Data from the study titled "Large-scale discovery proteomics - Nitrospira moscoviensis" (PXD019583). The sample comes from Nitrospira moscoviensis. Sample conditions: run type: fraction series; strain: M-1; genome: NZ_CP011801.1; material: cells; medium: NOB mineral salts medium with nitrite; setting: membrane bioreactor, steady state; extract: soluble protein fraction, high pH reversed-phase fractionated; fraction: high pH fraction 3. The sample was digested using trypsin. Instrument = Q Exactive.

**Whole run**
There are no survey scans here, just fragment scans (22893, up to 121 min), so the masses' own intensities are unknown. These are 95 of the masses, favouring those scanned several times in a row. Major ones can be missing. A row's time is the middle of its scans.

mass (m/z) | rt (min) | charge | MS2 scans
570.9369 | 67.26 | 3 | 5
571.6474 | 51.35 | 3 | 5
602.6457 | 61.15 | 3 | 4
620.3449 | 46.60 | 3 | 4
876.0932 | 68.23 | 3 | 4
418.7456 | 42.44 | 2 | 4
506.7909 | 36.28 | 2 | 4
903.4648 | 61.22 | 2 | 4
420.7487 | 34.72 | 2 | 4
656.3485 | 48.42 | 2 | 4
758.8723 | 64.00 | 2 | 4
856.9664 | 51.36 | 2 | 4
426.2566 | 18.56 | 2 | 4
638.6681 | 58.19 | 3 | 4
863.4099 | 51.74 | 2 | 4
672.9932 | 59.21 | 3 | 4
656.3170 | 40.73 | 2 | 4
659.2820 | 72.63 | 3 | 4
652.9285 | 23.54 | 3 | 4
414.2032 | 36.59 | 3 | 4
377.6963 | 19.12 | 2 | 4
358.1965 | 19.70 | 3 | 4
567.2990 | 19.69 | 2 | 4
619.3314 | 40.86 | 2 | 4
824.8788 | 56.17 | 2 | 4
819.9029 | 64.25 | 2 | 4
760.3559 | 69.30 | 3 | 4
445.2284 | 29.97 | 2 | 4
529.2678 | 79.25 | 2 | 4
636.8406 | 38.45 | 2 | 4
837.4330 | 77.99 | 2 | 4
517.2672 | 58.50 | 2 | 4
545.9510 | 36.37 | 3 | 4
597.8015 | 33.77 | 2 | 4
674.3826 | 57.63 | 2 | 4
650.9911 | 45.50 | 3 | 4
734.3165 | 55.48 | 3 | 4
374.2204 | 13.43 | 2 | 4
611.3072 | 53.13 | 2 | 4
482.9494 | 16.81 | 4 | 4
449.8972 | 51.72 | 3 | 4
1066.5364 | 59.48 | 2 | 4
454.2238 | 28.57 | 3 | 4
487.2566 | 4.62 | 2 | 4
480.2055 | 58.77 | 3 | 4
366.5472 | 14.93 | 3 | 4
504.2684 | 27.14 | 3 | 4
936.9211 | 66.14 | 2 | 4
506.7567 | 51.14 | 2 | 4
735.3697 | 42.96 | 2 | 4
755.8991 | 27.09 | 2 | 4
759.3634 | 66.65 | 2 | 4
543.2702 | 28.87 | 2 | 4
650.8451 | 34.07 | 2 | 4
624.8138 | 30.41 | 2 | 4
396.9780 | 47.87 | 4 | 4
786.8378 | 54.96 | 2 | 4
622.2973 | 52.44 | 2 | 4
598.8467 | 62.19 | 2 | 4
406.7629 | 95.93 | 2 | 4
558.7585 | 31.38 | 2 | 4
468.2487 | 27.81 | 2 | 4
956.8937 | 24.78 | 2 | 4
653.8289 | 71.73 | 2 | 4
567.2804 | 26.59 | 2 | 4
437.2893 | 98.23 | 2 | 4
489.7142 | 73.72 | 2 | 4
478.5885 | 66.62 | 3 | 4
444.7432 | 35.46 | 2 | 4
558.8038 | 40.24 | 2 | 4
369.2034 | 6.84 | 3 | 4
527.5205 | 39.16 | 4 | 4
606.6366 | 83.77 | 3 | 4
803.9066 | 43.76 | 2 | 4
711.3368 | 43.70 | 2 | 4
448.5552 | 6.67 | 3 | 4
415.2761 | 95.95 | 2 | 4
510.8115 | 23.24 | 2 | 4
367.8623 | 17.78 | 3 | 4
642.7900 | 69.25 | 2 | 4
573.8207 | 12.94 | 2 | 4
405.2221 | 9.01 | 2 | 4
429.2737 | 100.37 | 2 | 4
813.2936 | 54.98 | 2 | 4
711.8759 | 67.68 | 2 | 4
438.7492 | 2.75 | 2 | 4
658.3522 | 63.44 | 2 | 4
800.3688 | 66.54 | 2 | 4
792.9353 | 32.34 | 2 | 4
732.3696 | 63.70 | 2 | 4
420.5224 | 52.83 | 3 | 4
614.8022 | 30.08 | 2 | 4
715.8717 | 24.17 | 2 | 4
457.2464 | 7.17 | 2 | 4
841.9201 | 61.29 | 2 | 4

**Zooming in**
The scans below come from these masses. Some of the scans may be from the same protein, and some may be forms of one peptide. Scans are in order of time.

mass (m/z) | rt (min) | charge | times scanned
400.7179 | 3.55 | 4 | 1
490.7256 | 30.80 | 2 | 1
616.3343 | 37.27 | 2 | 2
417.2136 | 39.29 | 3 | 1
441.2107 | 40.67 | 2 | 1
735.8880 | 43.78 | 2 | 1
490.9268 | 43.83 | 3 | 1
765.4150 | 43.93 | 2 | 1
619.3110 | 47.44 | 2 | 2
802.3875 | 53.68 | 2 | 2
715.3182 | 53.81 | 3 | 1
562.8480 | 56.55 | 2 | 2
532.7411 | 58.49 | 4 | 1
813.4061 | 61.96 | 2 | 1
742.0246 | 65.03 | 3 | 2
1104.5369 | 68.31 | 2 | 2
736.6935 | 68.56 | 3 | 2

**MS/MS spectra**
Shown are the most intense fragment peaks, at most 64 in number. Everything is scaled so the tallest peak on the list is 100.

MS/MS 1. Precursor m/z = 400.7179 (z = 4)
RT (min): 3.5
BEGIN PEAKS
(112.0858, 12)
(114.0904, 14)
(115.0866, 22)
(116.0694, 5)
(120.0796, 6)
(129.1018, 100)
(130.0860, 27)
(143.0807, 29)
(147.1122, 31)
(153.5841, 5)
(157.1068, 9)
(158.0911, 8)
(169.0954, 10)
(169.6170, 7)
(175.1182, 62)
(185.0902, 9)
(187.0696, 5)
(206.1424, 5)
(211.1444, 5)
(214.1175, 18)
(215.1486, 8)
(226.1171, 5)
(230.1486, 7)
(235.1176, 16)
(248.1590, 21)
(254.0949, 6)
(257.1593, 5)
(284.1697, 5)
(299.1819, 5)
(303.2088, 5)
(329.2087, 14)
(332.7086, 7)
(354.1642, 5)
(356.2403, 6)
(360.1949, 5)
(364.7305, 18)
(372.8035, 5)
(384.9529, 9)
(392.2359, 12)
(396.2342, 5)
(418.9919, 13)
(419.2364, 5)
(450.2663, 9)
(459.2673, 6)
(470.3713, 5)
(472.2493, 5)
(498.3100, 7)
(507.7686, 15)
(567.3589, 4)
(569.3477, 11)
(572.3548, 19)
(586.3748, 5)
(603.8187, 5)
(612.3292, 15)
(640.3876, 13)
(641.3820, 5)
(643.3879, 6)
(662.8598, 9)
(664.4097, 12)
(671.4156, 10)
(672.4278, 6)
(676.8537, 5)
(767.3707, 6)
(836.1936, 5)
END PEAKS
Proposed sequence: RKATEAARPQGGETK (0.90)
Protein: Uncharacterized protein (NITMOv2_1149, A0A0K2G9G4)
Annotation:
147.11  y1
248.16  y2
472.25  y9^2
507.77  y10^2
356.24  b3
612.33  b12^2
676.85  b13^2
129.10  y1-H2O
130.09  y1-NH3
230.15  y2-H2O
116.07  y2-NH3^2
169.62  b3-H2O^2
603.82  b12-NH3^2
112.09  Imm-R-NH3

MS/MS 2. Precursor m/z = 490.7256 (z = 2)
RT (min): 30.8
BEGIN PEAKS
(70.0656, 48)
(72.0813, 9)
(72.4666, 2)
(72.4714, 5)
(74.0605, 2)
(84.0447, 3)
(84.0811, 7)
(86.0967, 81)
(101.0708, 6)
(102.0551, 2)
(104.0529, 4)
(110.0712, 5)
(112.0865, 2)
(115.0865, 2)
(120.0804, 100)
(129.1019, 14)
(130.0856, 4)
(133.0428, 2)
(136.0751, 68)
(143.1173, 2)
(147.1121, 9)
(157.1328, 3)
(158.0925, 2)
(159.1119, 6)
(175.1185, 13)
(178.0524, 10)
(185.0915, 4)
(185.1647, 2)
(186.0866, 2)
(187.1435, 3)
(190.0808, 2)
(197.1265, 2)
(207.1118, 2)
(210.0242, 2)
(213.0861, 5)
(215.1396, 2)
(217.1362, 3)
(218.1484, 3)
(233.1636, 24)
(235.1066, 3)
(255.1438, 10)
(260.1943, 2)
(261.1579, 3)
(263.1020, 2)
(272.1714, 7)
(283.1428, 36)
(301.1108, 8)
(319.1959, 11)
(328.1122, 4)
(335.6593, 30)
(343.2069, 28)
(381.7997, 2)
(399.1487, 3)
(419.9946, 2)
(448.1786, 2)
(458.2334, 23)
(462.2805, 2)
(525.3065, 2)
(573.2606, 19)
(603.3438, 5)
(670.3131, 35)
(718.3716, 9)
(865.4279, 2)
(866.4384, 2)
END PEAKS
Proposed sequence: FYPDDAPR (0.99)
Protein: Peptidyl-prolyl cis-trans isomerase (ppiC, A0A0K2GG93)
Annotation:
175.12  y1
272.17  y2
343.21  y3
458.23  y4
573.26  y5
670.31  y6
335.66  y6^2
158.09  y1-NH3
255.14  y2-NH3
283.14  a2
185.09  internal PD-CO
213.09  internal PD
328.11  internal PDD
399.15  internal PDDA
70.07  Imm-P
112.09  Imm-R-NH3
120.08  Imm-F
136.08  Imm-Y

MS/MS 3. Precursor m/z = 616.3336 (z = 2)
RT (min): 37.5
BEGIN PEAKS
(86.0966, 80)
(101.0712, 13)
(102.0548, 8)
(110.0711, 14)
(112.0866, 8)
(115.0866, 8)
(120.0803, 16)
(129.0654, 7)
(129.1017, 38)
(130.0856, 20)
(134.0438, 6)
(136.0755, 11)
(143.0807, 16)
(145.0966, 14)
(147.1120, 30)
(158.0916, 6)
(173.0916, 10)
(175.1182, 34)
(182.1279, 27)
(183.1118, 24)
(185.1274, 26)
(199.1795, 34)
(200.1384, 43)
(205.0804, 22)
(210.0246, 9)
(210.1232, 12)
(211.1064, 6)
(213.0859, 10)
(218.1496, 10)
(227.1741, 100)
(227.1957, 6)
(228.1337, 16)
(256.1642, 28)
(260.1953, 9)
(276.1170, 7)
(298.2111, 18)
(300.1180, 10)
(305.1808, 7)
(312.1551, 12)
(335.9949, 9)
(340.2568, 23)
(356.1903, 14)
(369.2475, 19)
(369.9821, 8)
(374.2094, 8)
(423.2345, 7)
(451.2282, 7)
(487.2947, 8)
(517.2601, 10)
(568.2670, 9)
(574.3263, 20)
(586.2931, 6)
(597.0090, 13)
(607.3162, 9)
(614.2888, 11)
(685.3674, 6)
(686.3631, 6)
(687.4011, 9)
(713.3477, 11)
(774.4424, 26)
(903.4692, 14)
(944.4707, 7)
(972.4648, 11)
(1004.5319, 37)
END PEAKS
Proposed sequence: QVTESLSLAQR (0.99)
Protein: histidine kinase (NITMOv2_2688, A0A0K2GDR7)
Annotation:
175.12  y1
374.21  y3
487.29  y4
574.33  y5
687.40  y6
774.44  y7
1004.53  y9
228.13  b2
158.09  y1-NH3
210.12  b2-H2O
211.11  b2-NH3
312.16  b3-NH3
101.07  a1
200.14  a2
86.10  Imm-L/I
102.05  Imm-E
112.09  Imm-R-NH3

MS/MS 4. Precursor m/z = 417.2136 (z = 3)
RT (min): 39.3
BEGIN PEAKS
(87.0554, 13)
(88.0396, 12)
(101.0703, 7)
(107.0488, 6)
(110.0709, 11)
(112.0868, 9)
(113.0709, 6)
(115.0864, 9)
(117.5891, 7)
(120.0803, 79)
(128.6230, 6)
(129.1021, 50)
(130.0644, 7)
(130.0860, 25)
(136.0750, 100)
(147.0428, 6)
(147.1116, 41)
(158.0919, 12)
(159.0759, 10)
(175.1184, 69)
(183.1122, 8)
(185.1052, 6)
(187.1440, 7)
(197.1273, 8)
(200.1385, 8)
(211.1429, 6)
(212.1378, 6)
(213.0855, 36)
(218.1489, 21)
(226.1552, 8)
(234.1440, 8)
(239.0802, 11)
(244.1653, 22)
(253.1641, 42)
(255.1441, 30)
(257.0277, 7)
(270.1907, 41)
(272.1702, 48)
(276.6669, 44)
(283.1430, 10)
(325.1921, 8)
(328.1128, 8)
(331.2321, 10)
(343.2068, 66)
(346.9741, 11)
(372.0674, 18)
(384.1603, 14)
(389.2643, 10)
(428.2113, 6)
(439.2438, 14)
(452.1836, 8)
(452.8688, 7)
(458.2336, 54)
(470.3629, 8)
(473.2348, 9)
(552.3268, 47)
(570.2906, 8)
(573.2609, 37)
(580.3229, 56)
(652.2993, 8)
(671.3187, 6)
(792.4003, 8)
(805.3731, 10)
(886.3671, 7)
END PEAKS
Against scan 2, this peptide measures about 269.18 Da heavier. The peaks in common include that scan's y1, y2, y3, y4 and y5.
Proposed sequence: IRFYPDDAPR (0.99)
Protein: Peptidyl-prolyl cis-trans isomerase (ppiC, A0A0K2GG93)
Annotation:
175.12  y1
272.17  y2
343.21  y3
458.23  y4
573.26  y5
270.19  b2
580.32  b4
792.40  b6
158.09  y1-NH3
255.14  y2-NH3
652.30  y6-H2O
253.16  b2-NH3
389.26  a3
552.33  a4
213.09  internal PD
328.11  internal PDD
88.04  Imm-D
112.09  Imm-R-NH3
120.08  Imm-F
136.08  Imm-Y

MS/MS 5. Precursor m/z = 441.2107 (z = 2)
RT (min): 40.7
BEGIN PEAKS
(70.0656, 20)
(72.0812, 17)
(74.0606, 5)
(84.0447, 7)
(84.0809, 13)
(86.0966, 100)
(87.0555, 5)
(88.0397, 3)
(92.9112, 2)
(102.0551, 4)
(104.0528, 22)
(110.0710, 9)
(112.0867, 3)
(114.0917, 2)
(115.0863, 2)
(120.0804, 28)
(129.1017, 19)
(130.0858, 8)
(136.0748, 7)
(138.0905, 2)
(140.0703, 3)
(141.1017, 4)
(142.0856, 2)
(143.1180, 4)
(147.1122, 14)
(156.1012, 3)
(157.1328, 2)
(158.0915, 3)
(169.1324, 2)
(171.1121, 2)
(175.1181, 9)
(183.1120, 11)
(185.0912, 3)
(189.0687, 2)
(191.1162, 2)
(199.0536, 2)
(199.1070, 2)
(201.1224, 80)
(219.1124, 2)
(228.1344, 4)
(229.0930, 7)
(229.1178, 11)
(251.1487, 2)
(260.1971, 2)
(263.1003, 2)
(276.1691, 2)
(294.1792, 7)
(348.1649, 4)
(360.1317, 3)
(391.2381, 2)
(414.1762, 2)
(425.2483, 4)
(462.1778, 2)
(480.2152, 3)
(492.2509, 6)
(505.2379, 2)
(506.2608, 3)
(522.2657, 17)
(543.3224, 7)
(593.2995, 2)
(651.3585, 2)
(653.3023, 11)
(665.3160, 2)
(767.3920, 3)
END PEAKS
Proposed sequence: DLMGGNFK (0.98)
Protein: FeS cluster assembly protein (iscA, A0A0K2GJ83)
Annotation:
147.11  y1
294.18  y2
522.27  y5
653.30  y6
229.12  b2
129.10  y1-H2O
130.09  y1-NH3
276.17  y2-H2O
505.24  y5-NH3
88.04  a1
201.12  a2
189.07  internal MG
229.09  internal GGN
360.13  internal MGGN
84.08  Imm-K-NH3
86.10  Imm-L/I
87.06  Imm-N
104.05  Imm-M
120.08  Imm-F

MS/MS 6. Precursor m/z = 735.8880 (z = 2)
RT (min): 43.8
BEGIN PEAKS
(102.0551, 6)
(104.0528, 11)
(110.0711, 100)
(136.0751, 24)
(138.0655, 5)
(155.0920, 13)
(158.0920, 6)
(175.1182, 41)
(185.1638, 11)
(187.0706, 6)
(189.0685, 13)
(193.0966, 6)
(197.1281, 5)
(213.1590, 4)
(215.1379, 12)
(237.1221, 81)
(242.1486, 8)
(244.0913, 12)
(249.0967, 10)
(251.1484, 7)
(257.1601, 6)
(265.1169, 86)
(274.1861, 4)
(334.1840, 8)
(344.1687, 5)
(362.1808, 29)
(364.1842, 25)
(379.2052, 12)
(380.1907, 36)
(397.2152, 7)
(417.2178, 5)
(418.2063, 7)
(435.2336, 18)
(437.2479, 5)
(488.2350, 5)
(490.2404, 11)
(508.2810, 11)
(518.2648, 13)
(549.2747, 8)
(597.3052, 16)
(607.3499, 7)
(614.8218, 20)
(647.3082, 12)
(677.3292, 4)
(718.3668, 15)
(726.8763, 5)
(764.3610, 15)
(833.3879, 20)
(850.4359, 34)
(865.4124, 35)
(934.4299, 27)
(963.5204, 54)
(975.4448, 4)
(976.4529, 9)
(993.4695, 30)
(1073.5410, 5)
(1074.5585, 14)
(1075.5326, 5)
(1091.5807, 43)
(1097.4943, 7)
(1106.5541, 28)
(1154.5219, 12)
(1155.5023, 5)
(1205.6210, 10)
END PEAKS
Proposed sequence: ELHQLDQVAYVR (0.99)
Protein: Transcriptional repressor NrdR (nrdR, A0A0K2G6T1)
Annotation:
175.12  y1
274.19  y2
437.25  y3
508.28  y4
607.35  y5
850.44  y7
963.52  y8
1091.58  y9
614.82  y10^2
380.19  b3
158.09  y1-NH3
257.16  y2-NH3
1074.56  y9-NH3
362.18  b3-H2O
490.24  b4-H2O
102.06  a1
215.14  a2
726.88  p-H2O^2
242.15  internal QL
244.09  internal DQ
251.15  internal LH
379.21  internal LHQ
110.07  Imm-H
136.08  Imm-Y
Further peaks fit a co-eluting peptide: TYVLQTSQNPYR/2 at m/z 735.37, with b2 265.12, b3 364.18, y3 435.23, y4 549.27, y5 677.33, y6 764.36, y7 865.41, y8 993.47, y9 1106.55, y10 1205.62

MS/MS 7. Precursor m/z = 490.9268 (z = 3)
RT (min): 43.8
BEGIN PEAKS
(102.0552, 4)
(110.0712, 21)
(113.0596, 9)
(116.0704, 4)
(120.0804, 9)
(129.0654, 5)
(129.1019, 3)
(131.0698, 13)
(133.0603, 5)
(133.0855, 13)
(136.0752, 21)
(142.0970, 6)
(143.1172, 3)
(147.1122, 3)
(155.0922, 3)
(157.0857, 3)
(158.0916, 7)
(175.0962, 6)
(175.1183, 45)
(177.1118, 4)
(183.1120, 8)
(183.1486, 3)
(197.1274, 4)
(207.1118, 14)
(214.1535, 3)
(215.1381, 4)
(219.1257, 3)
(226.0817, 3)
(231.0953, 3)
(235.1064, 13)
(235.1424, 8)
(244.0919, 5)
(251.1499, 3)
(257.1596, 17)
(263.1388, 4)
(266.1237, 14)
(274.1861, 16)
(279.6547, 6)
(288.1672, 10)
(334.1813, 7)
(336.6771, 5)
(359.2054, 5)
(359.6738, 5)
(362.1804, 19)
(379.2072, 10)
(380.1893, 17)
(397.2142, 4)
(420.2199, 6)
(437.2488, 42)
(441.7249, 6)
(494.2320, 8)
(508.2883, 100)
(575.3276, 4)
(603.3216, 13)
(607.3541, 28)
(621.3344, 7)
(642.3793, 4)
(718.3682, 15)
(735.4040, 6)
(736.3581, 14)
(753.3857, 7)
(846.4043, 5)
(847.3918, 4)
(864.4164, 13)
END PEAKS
Same neutral mass as scan 6, at another charge and at about the same time. Recurring here: scan 6's b3, y1, y2, y3, y4 and y5.
Proposed sequence: ELHQLDQVAYVR (0.99)
Protein: Transcriptional repressor NrdR (nrdR, A0A0K2G6T1)
Annotation:
175.12  y1
274.19  y2
437.25  y3
219.13  y3^2
508.29  y4
607.35  y5
735.40  y6
380.19  b3
621.33  b5
736.36  b6
864.42  b7
158.09  y1-NH3
257.16  y2-NH3
420.22  y3-NH3
362.18  b3-H2O
603.32  b5-H2O
359.67  b6-H2O^2
846.40  b7-H2O
847.39  b7-NH3
102.06  a1
215.14  a2
207.11  internal AY-CO
235.11  internal AY
235.14  internal YV-CO
244.09  internal DQ
251.15  internal LH
263.14  internal YV
266.12  internal HQ
379.21  internal LHQ
494.23  internal HQLD
110.07  Imm-H
136.08  Imm-Y

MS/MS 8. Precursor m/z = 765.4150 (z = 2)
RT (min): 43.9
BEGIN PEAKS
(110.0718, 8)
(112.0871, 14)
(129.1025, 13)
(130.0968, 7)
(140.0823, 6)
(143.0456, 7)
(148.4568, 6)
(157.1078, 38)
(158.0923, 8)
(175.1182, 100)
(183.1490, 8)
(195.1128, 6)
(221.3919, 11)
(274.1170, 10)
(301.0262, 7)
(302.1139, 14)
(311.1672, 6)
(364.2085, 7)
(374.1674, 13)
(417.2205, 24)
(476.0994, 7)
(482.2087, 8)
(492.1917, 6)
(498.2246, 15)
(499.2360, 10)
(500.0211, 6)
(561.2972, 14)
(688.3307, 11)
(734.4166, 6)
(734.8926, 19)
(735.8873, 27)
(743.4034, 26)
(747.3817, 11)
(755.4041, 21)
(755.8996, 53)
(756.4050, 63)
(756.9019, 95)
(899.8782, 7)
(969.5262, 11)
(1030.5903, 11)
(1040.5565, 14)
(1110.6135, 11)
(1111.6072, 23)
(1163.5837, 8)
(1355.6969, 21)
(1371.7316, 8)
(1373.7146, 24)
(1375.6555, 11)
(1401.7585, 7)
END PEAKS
Proposed sequence: RPISTATIEAVTDR (0.90)
Protein: Transcriptional repressor NrdR (nrdR, A0A0K2G6T1)
Annotation:
175.12  y1
561.30  y5
1163.58  y11
1373.71  y13
364.21  b7^2
969.53  b9
1040.56  b10
1355.70  b13
157.11  y1-H2O
158.09  y1-NH3
374.17  y3-NH3
756.41  p-H2O^2
756.90  p-NH3^2
112.09  Imm-R-NH3

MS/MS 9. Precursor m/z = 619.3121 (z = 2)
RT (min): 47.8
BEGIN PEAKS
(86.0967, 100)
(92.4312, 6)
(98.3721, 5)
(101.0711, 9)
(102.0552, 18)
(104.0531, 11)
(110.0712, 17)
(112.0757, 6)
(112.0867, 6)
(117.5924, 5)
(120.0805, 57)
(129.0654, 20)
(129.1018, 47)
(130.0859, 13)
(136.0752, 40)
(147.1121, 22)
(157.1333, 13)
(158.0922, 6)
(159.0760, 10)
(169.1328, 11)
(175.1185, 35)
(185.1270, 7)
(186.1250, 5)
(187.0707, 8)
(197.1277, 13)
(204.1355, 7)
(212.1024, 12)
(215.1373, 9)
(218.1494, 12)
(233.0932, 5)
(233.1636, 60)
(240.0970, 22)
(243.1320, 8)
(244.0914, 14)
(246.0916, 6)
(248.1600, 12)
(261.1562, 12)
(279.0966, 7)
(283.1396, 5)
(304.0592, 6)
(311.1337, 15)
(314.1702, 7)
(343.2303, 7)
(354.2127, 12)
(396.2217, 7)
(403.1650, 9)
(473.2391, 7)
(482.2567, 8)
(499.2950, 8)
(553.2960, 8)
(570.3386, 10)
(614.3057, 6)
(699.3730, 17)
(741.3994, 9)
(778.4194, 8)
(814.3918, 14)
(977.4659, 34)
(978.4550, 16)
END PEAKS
Proposed sequence: FIYDEAGAPVR (0.99)
Protein: histidine kinase (NITMOv2_2688, A0A0K2GDR7)
Annotation:
175.12  y1
499.30  y5
570.34  y6
699.37  y7
814.39  y8
977.47  y9
261.16  b2
158.09  y1-NH3
354.21  y3-NH3
553.30  y6-NH3
233.16  a2
396.22  a3
101.07  internal AG-CO
129.07  internal AG
169.13  internal PV-CO
197.13  internal PV
279.10  internal YD
86.10  Imm-L/I
102.06  Imm-E
112.09  Imm-R-NH3
120.08  Imm-F
136.08  Imm-Y

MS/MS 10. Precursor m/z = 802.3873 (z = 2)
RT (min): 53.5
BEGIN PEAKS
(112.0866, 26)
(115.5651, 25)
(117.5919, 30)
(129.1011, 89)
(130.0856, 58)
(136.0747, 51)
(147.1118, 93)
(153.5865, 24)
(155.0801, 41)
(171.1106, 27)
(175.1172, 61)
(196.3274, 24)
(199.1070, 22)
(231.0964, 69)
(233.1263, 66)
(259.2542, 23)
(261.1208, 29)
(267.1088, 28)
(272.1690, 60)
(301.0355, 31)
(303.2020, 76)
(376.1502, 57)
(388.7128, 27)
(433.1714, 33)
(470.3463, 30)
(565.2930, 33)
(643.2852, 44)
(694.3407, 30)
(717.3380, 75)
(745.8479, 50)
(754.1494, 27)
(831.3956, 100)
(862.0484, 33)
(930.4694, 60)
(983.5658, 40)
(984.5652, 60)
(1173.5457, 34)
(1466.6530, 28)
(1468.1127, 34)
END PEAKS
Proposed sequence: IGPYDQVHEFDGVK (0.99)
Protein: FeS cluster assembly protein (iscA, A0A0K2GJ83)
Annotation:
147.11  y1
303.20  y3
565.29  y5
694.34  y6
831.40  y7
930.47  y8
1173.55  y10
717.34  y12^2
745.85  y13^2
171.11  b2
129.10  y1-H2O
130.09  y1-NH3
376.15  internal PYD
433.17  internal GPYD
136.07  Imm-Y

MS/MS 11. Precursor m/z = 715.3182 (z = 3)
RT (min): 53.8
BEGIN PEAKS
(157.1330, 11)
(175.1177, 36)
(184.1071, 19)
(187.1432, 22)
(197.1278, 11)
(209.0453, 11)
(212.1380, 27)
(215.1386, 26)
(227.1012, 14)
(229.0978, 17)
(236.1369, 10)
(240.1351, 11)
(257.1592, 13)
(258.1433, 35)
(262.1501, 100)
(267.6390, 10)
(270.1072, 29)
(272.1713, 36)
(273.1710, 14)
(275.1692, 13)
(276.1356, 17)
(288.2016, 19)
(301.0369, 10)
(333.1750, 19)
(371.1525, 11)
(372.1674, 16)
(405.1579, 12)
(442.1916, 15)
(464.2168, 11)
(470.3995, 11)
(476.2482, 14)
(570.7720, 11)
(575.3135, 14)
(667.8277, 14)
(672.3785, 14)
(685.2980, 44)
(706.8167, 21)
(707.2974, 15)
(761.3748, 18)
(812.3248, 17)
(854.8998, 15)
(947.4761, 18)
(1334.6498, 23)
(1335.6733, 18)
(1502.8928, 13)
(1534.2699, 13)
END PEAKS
Proposed sequence: M(+15.99)KC(+57.02)PFC(+57.02)DELEDKVVDSR (0.90)
Protein: Transcriptional repressor NrdR (nrdR, A0A0K2G6T1)
Annotation:
175.12  y1
262.15  y2
476.25  y4
575.31  y5
947.48  y8
854.90  y14^2
276.14  b2
212.14  b2-CH4SO
372.17  b3-CH4SO
405.16  internal C(+57.02)PF

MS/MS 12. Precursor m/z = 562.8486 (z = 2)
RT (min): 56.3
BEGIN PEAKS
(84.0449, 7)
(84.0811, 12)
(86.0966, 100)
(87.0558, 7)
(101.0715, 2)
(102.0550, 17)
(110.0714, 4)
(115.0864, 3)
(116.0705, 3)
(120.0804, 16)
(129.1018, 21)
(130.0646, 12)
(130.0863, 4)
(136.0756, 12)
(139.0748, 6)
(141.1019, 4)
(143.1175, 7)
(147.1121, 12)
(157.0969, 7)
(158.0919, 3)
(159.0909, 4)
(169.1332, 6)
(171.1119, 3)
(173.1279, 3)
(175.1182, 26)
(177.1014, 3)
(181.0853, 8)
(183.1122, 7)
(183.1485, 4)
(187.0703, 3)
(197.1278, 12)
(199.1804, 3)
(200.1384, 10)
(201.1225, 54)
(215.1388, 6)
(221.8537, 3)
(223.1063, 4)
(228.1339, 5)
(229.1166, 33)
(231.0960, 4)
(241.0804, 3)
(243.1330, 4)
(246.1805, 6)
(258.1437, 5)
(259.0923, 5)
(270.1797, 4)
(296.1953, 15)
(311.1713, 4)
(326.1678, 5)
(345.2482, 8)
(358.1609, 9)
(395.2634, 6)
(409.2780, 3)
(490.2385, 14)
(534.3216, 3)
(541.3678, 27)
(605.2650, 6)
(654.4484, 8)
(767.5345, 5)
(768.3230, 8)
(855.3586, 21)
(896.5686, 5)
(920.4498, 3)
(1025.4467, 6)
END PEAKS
Proposed sequence: VEEILPVVVK (0.99)
Protein: Transcriptional repressor NrdR (nrdR, A0A0K2G6T1)
Annotation:
147.11  y1
246.18  y2
345.25  y3
541.37  y5
654.45  y6
767.53  y7
896.57  y8
229.12  b2
358.16  b3
129.10  y1-H2O
130.09  y1-NH3
201.12  a2
169.13  internal PV-CO
197.13  internal PV
215.14  internal EI-CO
231.10  internal EE-CO
241.08  internal EE-H2O
243.13  internal EI
259.09  internal EE
296.20  internal PVV
395.26  internal PVVV
409.28  internal LPVV
84.04  Imm-E-H2O
84.08  Imm-K-NH3
86.10  Imm-L/I
102.06  Imm-E

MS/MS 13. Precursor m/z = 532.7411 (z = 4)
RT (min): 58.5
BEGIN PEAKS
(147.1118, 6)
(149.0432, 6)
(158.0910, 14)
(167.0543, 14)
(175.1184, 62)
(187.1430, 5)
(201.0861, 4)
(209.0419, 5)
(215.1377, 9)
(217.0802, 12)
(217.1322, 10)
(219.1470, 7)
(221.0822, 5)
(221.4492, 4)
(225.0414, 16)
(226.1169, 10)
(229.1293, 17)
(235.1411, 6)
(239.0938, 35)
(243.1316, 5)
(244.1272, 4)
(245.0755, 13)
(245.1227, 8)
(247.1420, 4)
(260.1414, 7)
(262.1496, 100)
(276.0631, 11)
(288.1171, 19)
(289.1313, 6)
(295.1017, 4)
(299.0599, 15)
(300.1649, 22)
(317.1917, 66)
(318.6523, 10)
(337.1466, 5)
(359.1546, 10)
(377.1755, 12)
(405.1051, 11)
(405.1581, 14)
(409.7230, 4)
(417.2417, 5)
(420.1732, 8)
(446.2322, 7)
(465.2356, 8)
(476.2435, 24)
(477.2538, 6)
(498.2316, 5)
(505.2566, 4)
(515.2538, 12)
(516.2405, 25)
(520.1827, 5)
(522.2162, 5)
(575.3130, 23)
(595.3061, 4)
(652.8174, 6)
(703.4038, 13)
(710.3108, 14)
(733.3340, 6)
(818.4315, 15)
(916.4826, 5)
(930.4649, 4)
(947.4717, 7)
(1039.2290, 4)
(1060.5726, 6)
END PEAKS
Against scan 11, this peptide measures about 16.00 Da lighter. Recurring here: that scan's y1, y2, y4, y5 and y8. Moved by the same mass: that scan's b2 to 260.14.
Proposed sequence: MKC(+57.02)PFC(+57.02)DELEDKVVDSR (0.99)
Protein: Transcriptional repressor NrdR (nrdR, A0A0K2G6T1)
Annotation:
175.12  y1
262.15  y2
377.18  y3
476.24  y4
575.31  y5
703.40  y6
235.14  y6^3
818.43  y7
409.72  y7^2
947.47  y8
1060.57  y9
595.31  y10^2
652.82  y11^2
260.14  b2
420.17  b3
158.09  y1-NH3
245.12  y2-NH3
465.24  y8-H2O^2
215.14  internal EL-CO
217.08  internal DE-CO
243.13  internal EL
244.13  internal DK
245.08  internal DE
276.06  internal C(+57.02)D
289.13  internal KC(+57.02)
405.11  internal C(+57.02)DE
405.16  internal C(+57.02)PF
520.18  internal PFC(+57.02)D

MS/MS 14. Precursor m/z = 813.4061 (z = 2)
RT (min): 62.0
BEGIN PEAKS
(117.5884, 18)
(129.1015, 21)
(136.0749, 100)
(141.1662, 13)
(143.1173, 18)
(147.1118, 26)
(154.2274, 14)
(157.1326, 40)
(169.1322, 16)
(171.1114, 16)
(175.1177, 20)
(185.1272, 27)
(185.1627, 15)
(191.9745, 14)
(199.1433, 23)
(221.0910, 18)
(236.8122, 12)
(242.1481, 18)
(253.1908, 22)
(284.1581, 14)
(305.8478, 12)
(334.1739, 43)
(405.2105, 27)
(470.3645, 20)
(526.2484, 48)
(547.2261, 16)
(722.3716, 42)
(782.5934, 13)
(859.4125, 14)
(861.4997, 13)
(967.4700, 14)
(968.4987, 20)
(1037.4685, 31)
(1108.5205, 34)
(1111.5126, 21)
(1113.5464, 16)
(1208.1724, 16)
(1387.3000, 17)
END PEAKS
Proposed sequence: ALYGLAADEPVSYEK (0.99)
Protein: histidine kinase (NITMOv2_2688, A0A0K2GDR7)
Annotation:
147.11  y1
526.25  y4
722.37  y6
1037.47  y9
1108.52  y10
185.13  b2
405.21  b4
129.10  y1-H2O
157.13  a2
143.12  internal GL-CO
171.11  internal GL
221.09  internal YG
242.15  internal GLA
284.16  internal PVS
334.17  internal LYG
136.07  Imm-Y

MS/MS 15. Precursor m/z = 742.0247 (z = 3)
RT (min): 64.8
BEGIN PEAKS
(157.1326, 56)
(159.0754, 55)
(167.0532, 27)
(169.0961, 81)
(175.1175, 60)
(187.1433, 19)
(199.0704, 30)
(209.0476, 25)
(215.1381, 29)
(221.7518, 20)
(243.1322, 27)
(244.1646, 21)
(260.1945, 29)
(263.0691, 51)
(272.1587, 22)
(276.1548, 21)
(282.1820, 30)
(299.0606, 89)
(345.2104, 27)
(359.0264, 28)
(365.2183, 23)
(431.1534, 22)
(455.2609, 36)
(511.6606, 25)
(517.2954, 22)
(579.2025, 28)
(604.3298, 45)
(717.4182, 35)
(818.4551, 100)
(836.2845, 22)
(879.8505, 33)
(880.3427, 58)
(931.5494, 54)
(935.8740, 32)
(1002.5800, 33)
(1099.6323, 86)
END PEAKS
Proposed sequence: M(+15.99)DTTNTDTQTPAITLSDAALK (0.99)
Protein: FeS cluster assembly protein (iscA, A0A0K2GJ83)
Annotation:
260.19  y2
517.30  y5
604.33  y6
717.42  y7
818.46  y8
931.55  y9
1002.58  y10
1099.63  y11
263.07  b2
579.20  b5
199.07  b2-CH4SO
282.18  internal PAI

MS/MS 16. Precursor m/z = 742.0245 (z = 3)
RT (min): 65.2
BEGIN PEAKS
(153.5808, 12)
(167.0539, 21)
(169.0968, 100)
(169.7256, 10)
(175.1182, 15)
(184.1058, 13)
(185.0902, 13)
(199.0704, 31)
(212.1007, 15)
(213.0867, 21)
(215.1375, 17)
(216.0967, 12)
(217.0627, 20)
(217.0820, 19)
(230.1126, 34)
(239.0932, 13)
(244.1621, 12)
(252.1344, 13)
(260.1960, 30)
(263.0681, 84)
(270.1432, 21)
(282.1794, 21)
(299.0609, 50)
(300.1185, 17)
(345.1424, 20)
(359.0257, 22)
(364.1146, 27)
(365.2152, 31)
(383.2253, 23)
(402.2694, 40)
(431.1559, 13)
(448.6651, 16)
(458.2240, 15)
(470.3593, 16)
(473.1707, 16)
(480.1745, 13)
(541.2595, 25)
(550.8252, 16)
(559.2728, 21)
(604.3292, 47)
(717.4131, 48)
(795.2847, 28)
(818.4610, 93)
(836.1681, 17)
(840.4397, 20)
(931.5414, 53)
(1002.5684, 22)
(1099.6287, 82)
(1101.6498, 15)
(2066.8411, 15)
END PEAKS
The same precursor as scan 15 and at about the same time. Shared peaks include that scan's b2, y2, y6, y7, y8, y9, y10 and y11.
Proposed sequence: M(+15.99)DTTNTDTQTPAITLSDAALK (0.99)
Protein: FeS cluster assembly protein (iscA, A0A0K2GJ83)
Annotation:
260.20  y2
402.27  y4
604.33  y6
717.41  y7
818.46  y8
931.54  y9
1002.57  y10
1099.63  y11
263.07  b2
364.11  b3
795.28  b7
199.07  b2-CH4SO
300.12  b3-CH4SO
169.10  internal PA
212.10  internal TQ-H2O
215.14  internal IT
216.10  internal TN
217.08  internal DT
230.11  internal TQ
252.13  internal TPA-H2O
270.14  internal TPA
282.18  internal PAI
383.23  internal TPAI

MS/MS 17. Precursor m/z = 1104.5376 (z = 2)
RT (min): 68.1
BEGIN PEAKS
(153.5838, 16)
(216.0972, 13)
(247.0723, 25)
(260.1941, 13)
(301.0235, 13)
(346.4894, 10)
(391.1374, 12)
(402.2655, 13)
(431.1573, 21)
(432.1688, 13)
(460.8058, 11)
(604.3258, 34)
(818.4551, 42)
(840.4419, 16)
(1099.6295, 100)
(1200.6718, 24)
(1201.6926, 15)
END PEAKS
Compared with scan 16, the neutral mass is about 15.99 Da lighter. Recurring here: that scan's y2, y4, y6, y8 and y11. Shifted by that mass: that scan's b2 to 247.07.
Proposed sequence: MDTTNTDTQTPAITLSDAALK (0.90)
Protein: FeS cluster assembly protein (iscA, A0A0K2GJ83)
Annotation:
260.19  y2
402.27  y4
604.33  y6
818.46  y8
1099.63  y11
1200.67  y12
247.07  b2
431.16  b4-H2O
216.10  internal TN
432.17  internal DTTN

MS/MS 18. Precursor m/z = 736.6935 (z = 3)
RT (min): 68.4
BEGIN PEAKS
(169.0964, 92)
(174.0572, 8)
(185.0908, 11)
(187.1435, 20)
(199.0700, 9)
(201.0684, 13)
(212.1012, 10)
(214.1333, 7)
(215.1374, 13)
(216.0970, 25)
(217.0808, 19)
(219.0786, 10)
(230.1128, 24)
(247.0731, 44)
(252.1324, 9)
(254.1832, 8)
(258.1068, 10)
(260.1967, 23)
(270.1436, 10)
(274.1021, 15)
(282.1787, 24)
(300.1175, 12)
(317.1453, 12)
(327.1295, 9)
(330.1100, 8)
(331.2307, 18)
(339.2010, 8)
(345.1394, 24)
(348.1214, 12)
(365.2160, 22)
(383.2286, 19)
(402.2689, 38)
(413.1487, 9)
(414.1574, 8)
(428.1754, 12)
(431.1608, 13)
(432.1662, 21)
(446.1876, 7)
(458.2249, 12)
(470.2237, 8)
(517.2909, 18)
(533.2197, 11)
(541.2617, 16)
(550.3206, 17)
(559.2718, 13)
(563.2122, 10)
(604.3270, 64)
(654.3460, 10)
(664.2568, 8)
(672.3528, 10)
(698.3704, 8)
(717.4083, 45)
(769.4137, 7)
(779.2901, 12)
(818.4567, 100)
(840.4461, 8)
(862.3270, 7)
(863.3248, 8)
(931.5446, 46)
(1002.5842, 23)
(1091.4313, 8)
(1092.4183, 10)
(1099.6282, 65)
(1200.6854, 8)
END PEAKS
Same neutral mass as scan 17, in a different charge state and at about the same time. Shared peaks include scan 17's b2, y2, y4, y6, y8, y11 and y12.
Proposed sequence: MDTTNTDTQTPAITLSDAALK (0.99)
Protein: FeS cluster assembly protein (iscA, A0A0K2GJ83)
Annotation:
260.20  y2
331.23  y3
402.27  y4
517.29  y5
604.33  y6
717.41  y7
818.46  y8
931.54  y9
1002.58  y10
1099.63  y11
550.32  y11^2
1200.69  y12
247.07  b2
348.12  b3
563.21  b5
664.26  b6
779.29  b7
330.11  b3-H2O
431.16  b4-H2O
862.33  b8-H2O
1091.43  b10-H2O
1092.42  b10-NH3
219.08  a2
169.10  internal PA
187.14  internal IT-CO
199.07  internal DT-H2O
212.10  internal TQ-H2O
215.14  internal IT
216.10  internal TN
217.08  internal DT
230.11  internal TQ
252.13  internal TPA-H2O
258.11  internal DAA
270.14  internal TPA
274.10  internal SDA
282.18  internal PAI
317.15  internal TTN
327.13  internal DTQ-H2O
345.14  internal DTQ
383.23  internal TPAI
446.19  internal TDTQ

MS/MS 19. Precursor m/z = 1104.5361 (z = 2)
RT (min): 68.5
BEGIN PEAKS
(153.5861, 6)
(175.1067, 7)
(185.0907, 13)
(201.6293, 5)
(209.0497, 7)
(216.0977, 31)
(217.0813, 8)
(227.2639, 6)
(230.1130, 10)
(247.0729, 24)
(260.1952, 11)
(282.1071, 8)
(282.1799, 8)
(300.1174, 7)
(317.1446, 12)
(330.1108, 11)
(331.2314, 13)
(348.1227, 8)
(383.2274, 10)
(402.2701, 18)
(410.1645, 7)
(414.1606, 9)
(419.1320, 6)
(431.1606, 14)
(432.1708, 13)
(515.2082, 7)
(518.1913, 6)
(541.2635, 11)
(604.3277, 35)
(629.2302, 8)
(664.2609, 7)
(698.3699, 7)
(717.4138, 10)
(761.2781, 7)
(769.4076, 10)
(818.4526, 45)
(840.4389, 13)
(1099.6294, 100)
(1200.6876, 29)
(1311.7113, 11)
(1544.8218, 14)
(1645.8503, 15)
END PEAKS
Same neutral mass as scan 18, in a different charge state and at about the same time. Recurring here: that scan's y2, y3, y4, y6, y7, y8, y11 and y12.
Proposed sequence: MDTTNTDTQTPAITLSDAALK (0.99)
Protein: FeS cluster assembly protein (iscA, A0A0K2GJ83)
Annotation:
260.20  y2
331.23  y3
402.27  y4
604.33  y6
717.41  y7
818.45  y8
1099.63  y11
1200.69  y12
1544.82  y15
1645.85  y16
247.07  b2
348.12  b3
664.26  b6
1311.71  y13-NH3
330.11  b3-H2O
431.16  b4-H2O
761.28  b7-H2O
216.10  internal TN
217.08  internal DT
230.11  internal TQ
282.18  internal PAI
317.14  internal TTN
383.23  internal TPAI
432.17  internal DTTN

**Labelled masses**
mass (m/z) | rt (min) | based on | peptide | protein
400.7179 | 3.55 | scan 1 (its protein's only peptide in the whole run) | RKATEAARPQGGETK | Uncharacterized protein (A0A0K2G9G4) (rests on one peptide)
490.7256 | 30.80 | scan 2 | FYPDDAPR | ppiC
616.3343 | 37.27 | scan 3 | QVTESLSLAQR | histidine kinase (A0A0K2GDR7)
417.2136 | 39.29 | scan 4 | IRFYPDDAPR | ppiC
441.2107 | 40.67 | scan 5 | DLMGGNFK | iscA
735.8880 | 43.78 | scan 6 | ELHQLDQVAYVR | nrdR
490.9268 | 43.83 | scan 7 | ELHQLDQVAYVR | nrdR
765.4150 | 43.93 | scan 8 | RPISTATIEAVTDR | nrdR
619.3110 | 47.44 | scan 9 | FIYDEAGAPVR | histidine kinase (A0A0K2GDR7)
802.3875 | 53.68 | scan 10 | IGPYDQVHEFDGVK | iscA
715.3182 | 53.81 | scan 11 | M(+15.99)KC(+57.02)PFC(+57.02)DELEDKVVDSR | nrdR
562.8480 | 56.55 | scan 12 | VEEILPVVVK | nrdR
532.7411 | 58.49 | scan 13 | MKC(+57.02)PFC(+57.02)DELEDKVVDSR | nrdR
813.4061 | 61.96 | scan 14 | ALYGLAADEPVSYEK | histidine kinase (A0A0K2GDR7)
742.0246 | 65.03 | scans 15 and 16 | M(+15.99)DTTNTDTQTPAITLSDAALK | iscA
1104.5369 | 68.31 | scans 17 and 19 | MDTTNTDTQTPAITLSDAALK | iscA
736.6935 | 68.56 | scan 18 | MDTTNTDTQTPAITLSDAALK | iscA

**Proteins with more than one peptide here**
- Scans 2 and 4: 2 peptides of Peptidyl-prolyl cis-trans isomerase (ppiC, A0A0K2GG93). These scans cover residues 38-47 of its 188 residues.
- Scans 3, 9 and 14: 3 peptides of histidine kinase (NITMOv2_2688, A0A0K2GDR7). These scans cover residues 369-379, 399-409 and 434-448 of its 939 residues.
- Scans 5, 10, 15, 16, 17, 18 and 19: 3 peptides of FeS cluster assembly protein (iscA, A0A0K2GJ83). These scans cover residues 1-21, 59-72 and 93-100 of its 118 residues.
- Scans 6, 7, 8, 11, 12 and 13: 4 peptides of Transcriptional repressor NrdR (nrdR, A0A0K2G6T1). These scans cover residues 1-17, 44-53, 77-90 and 115-126 of its 154 residues.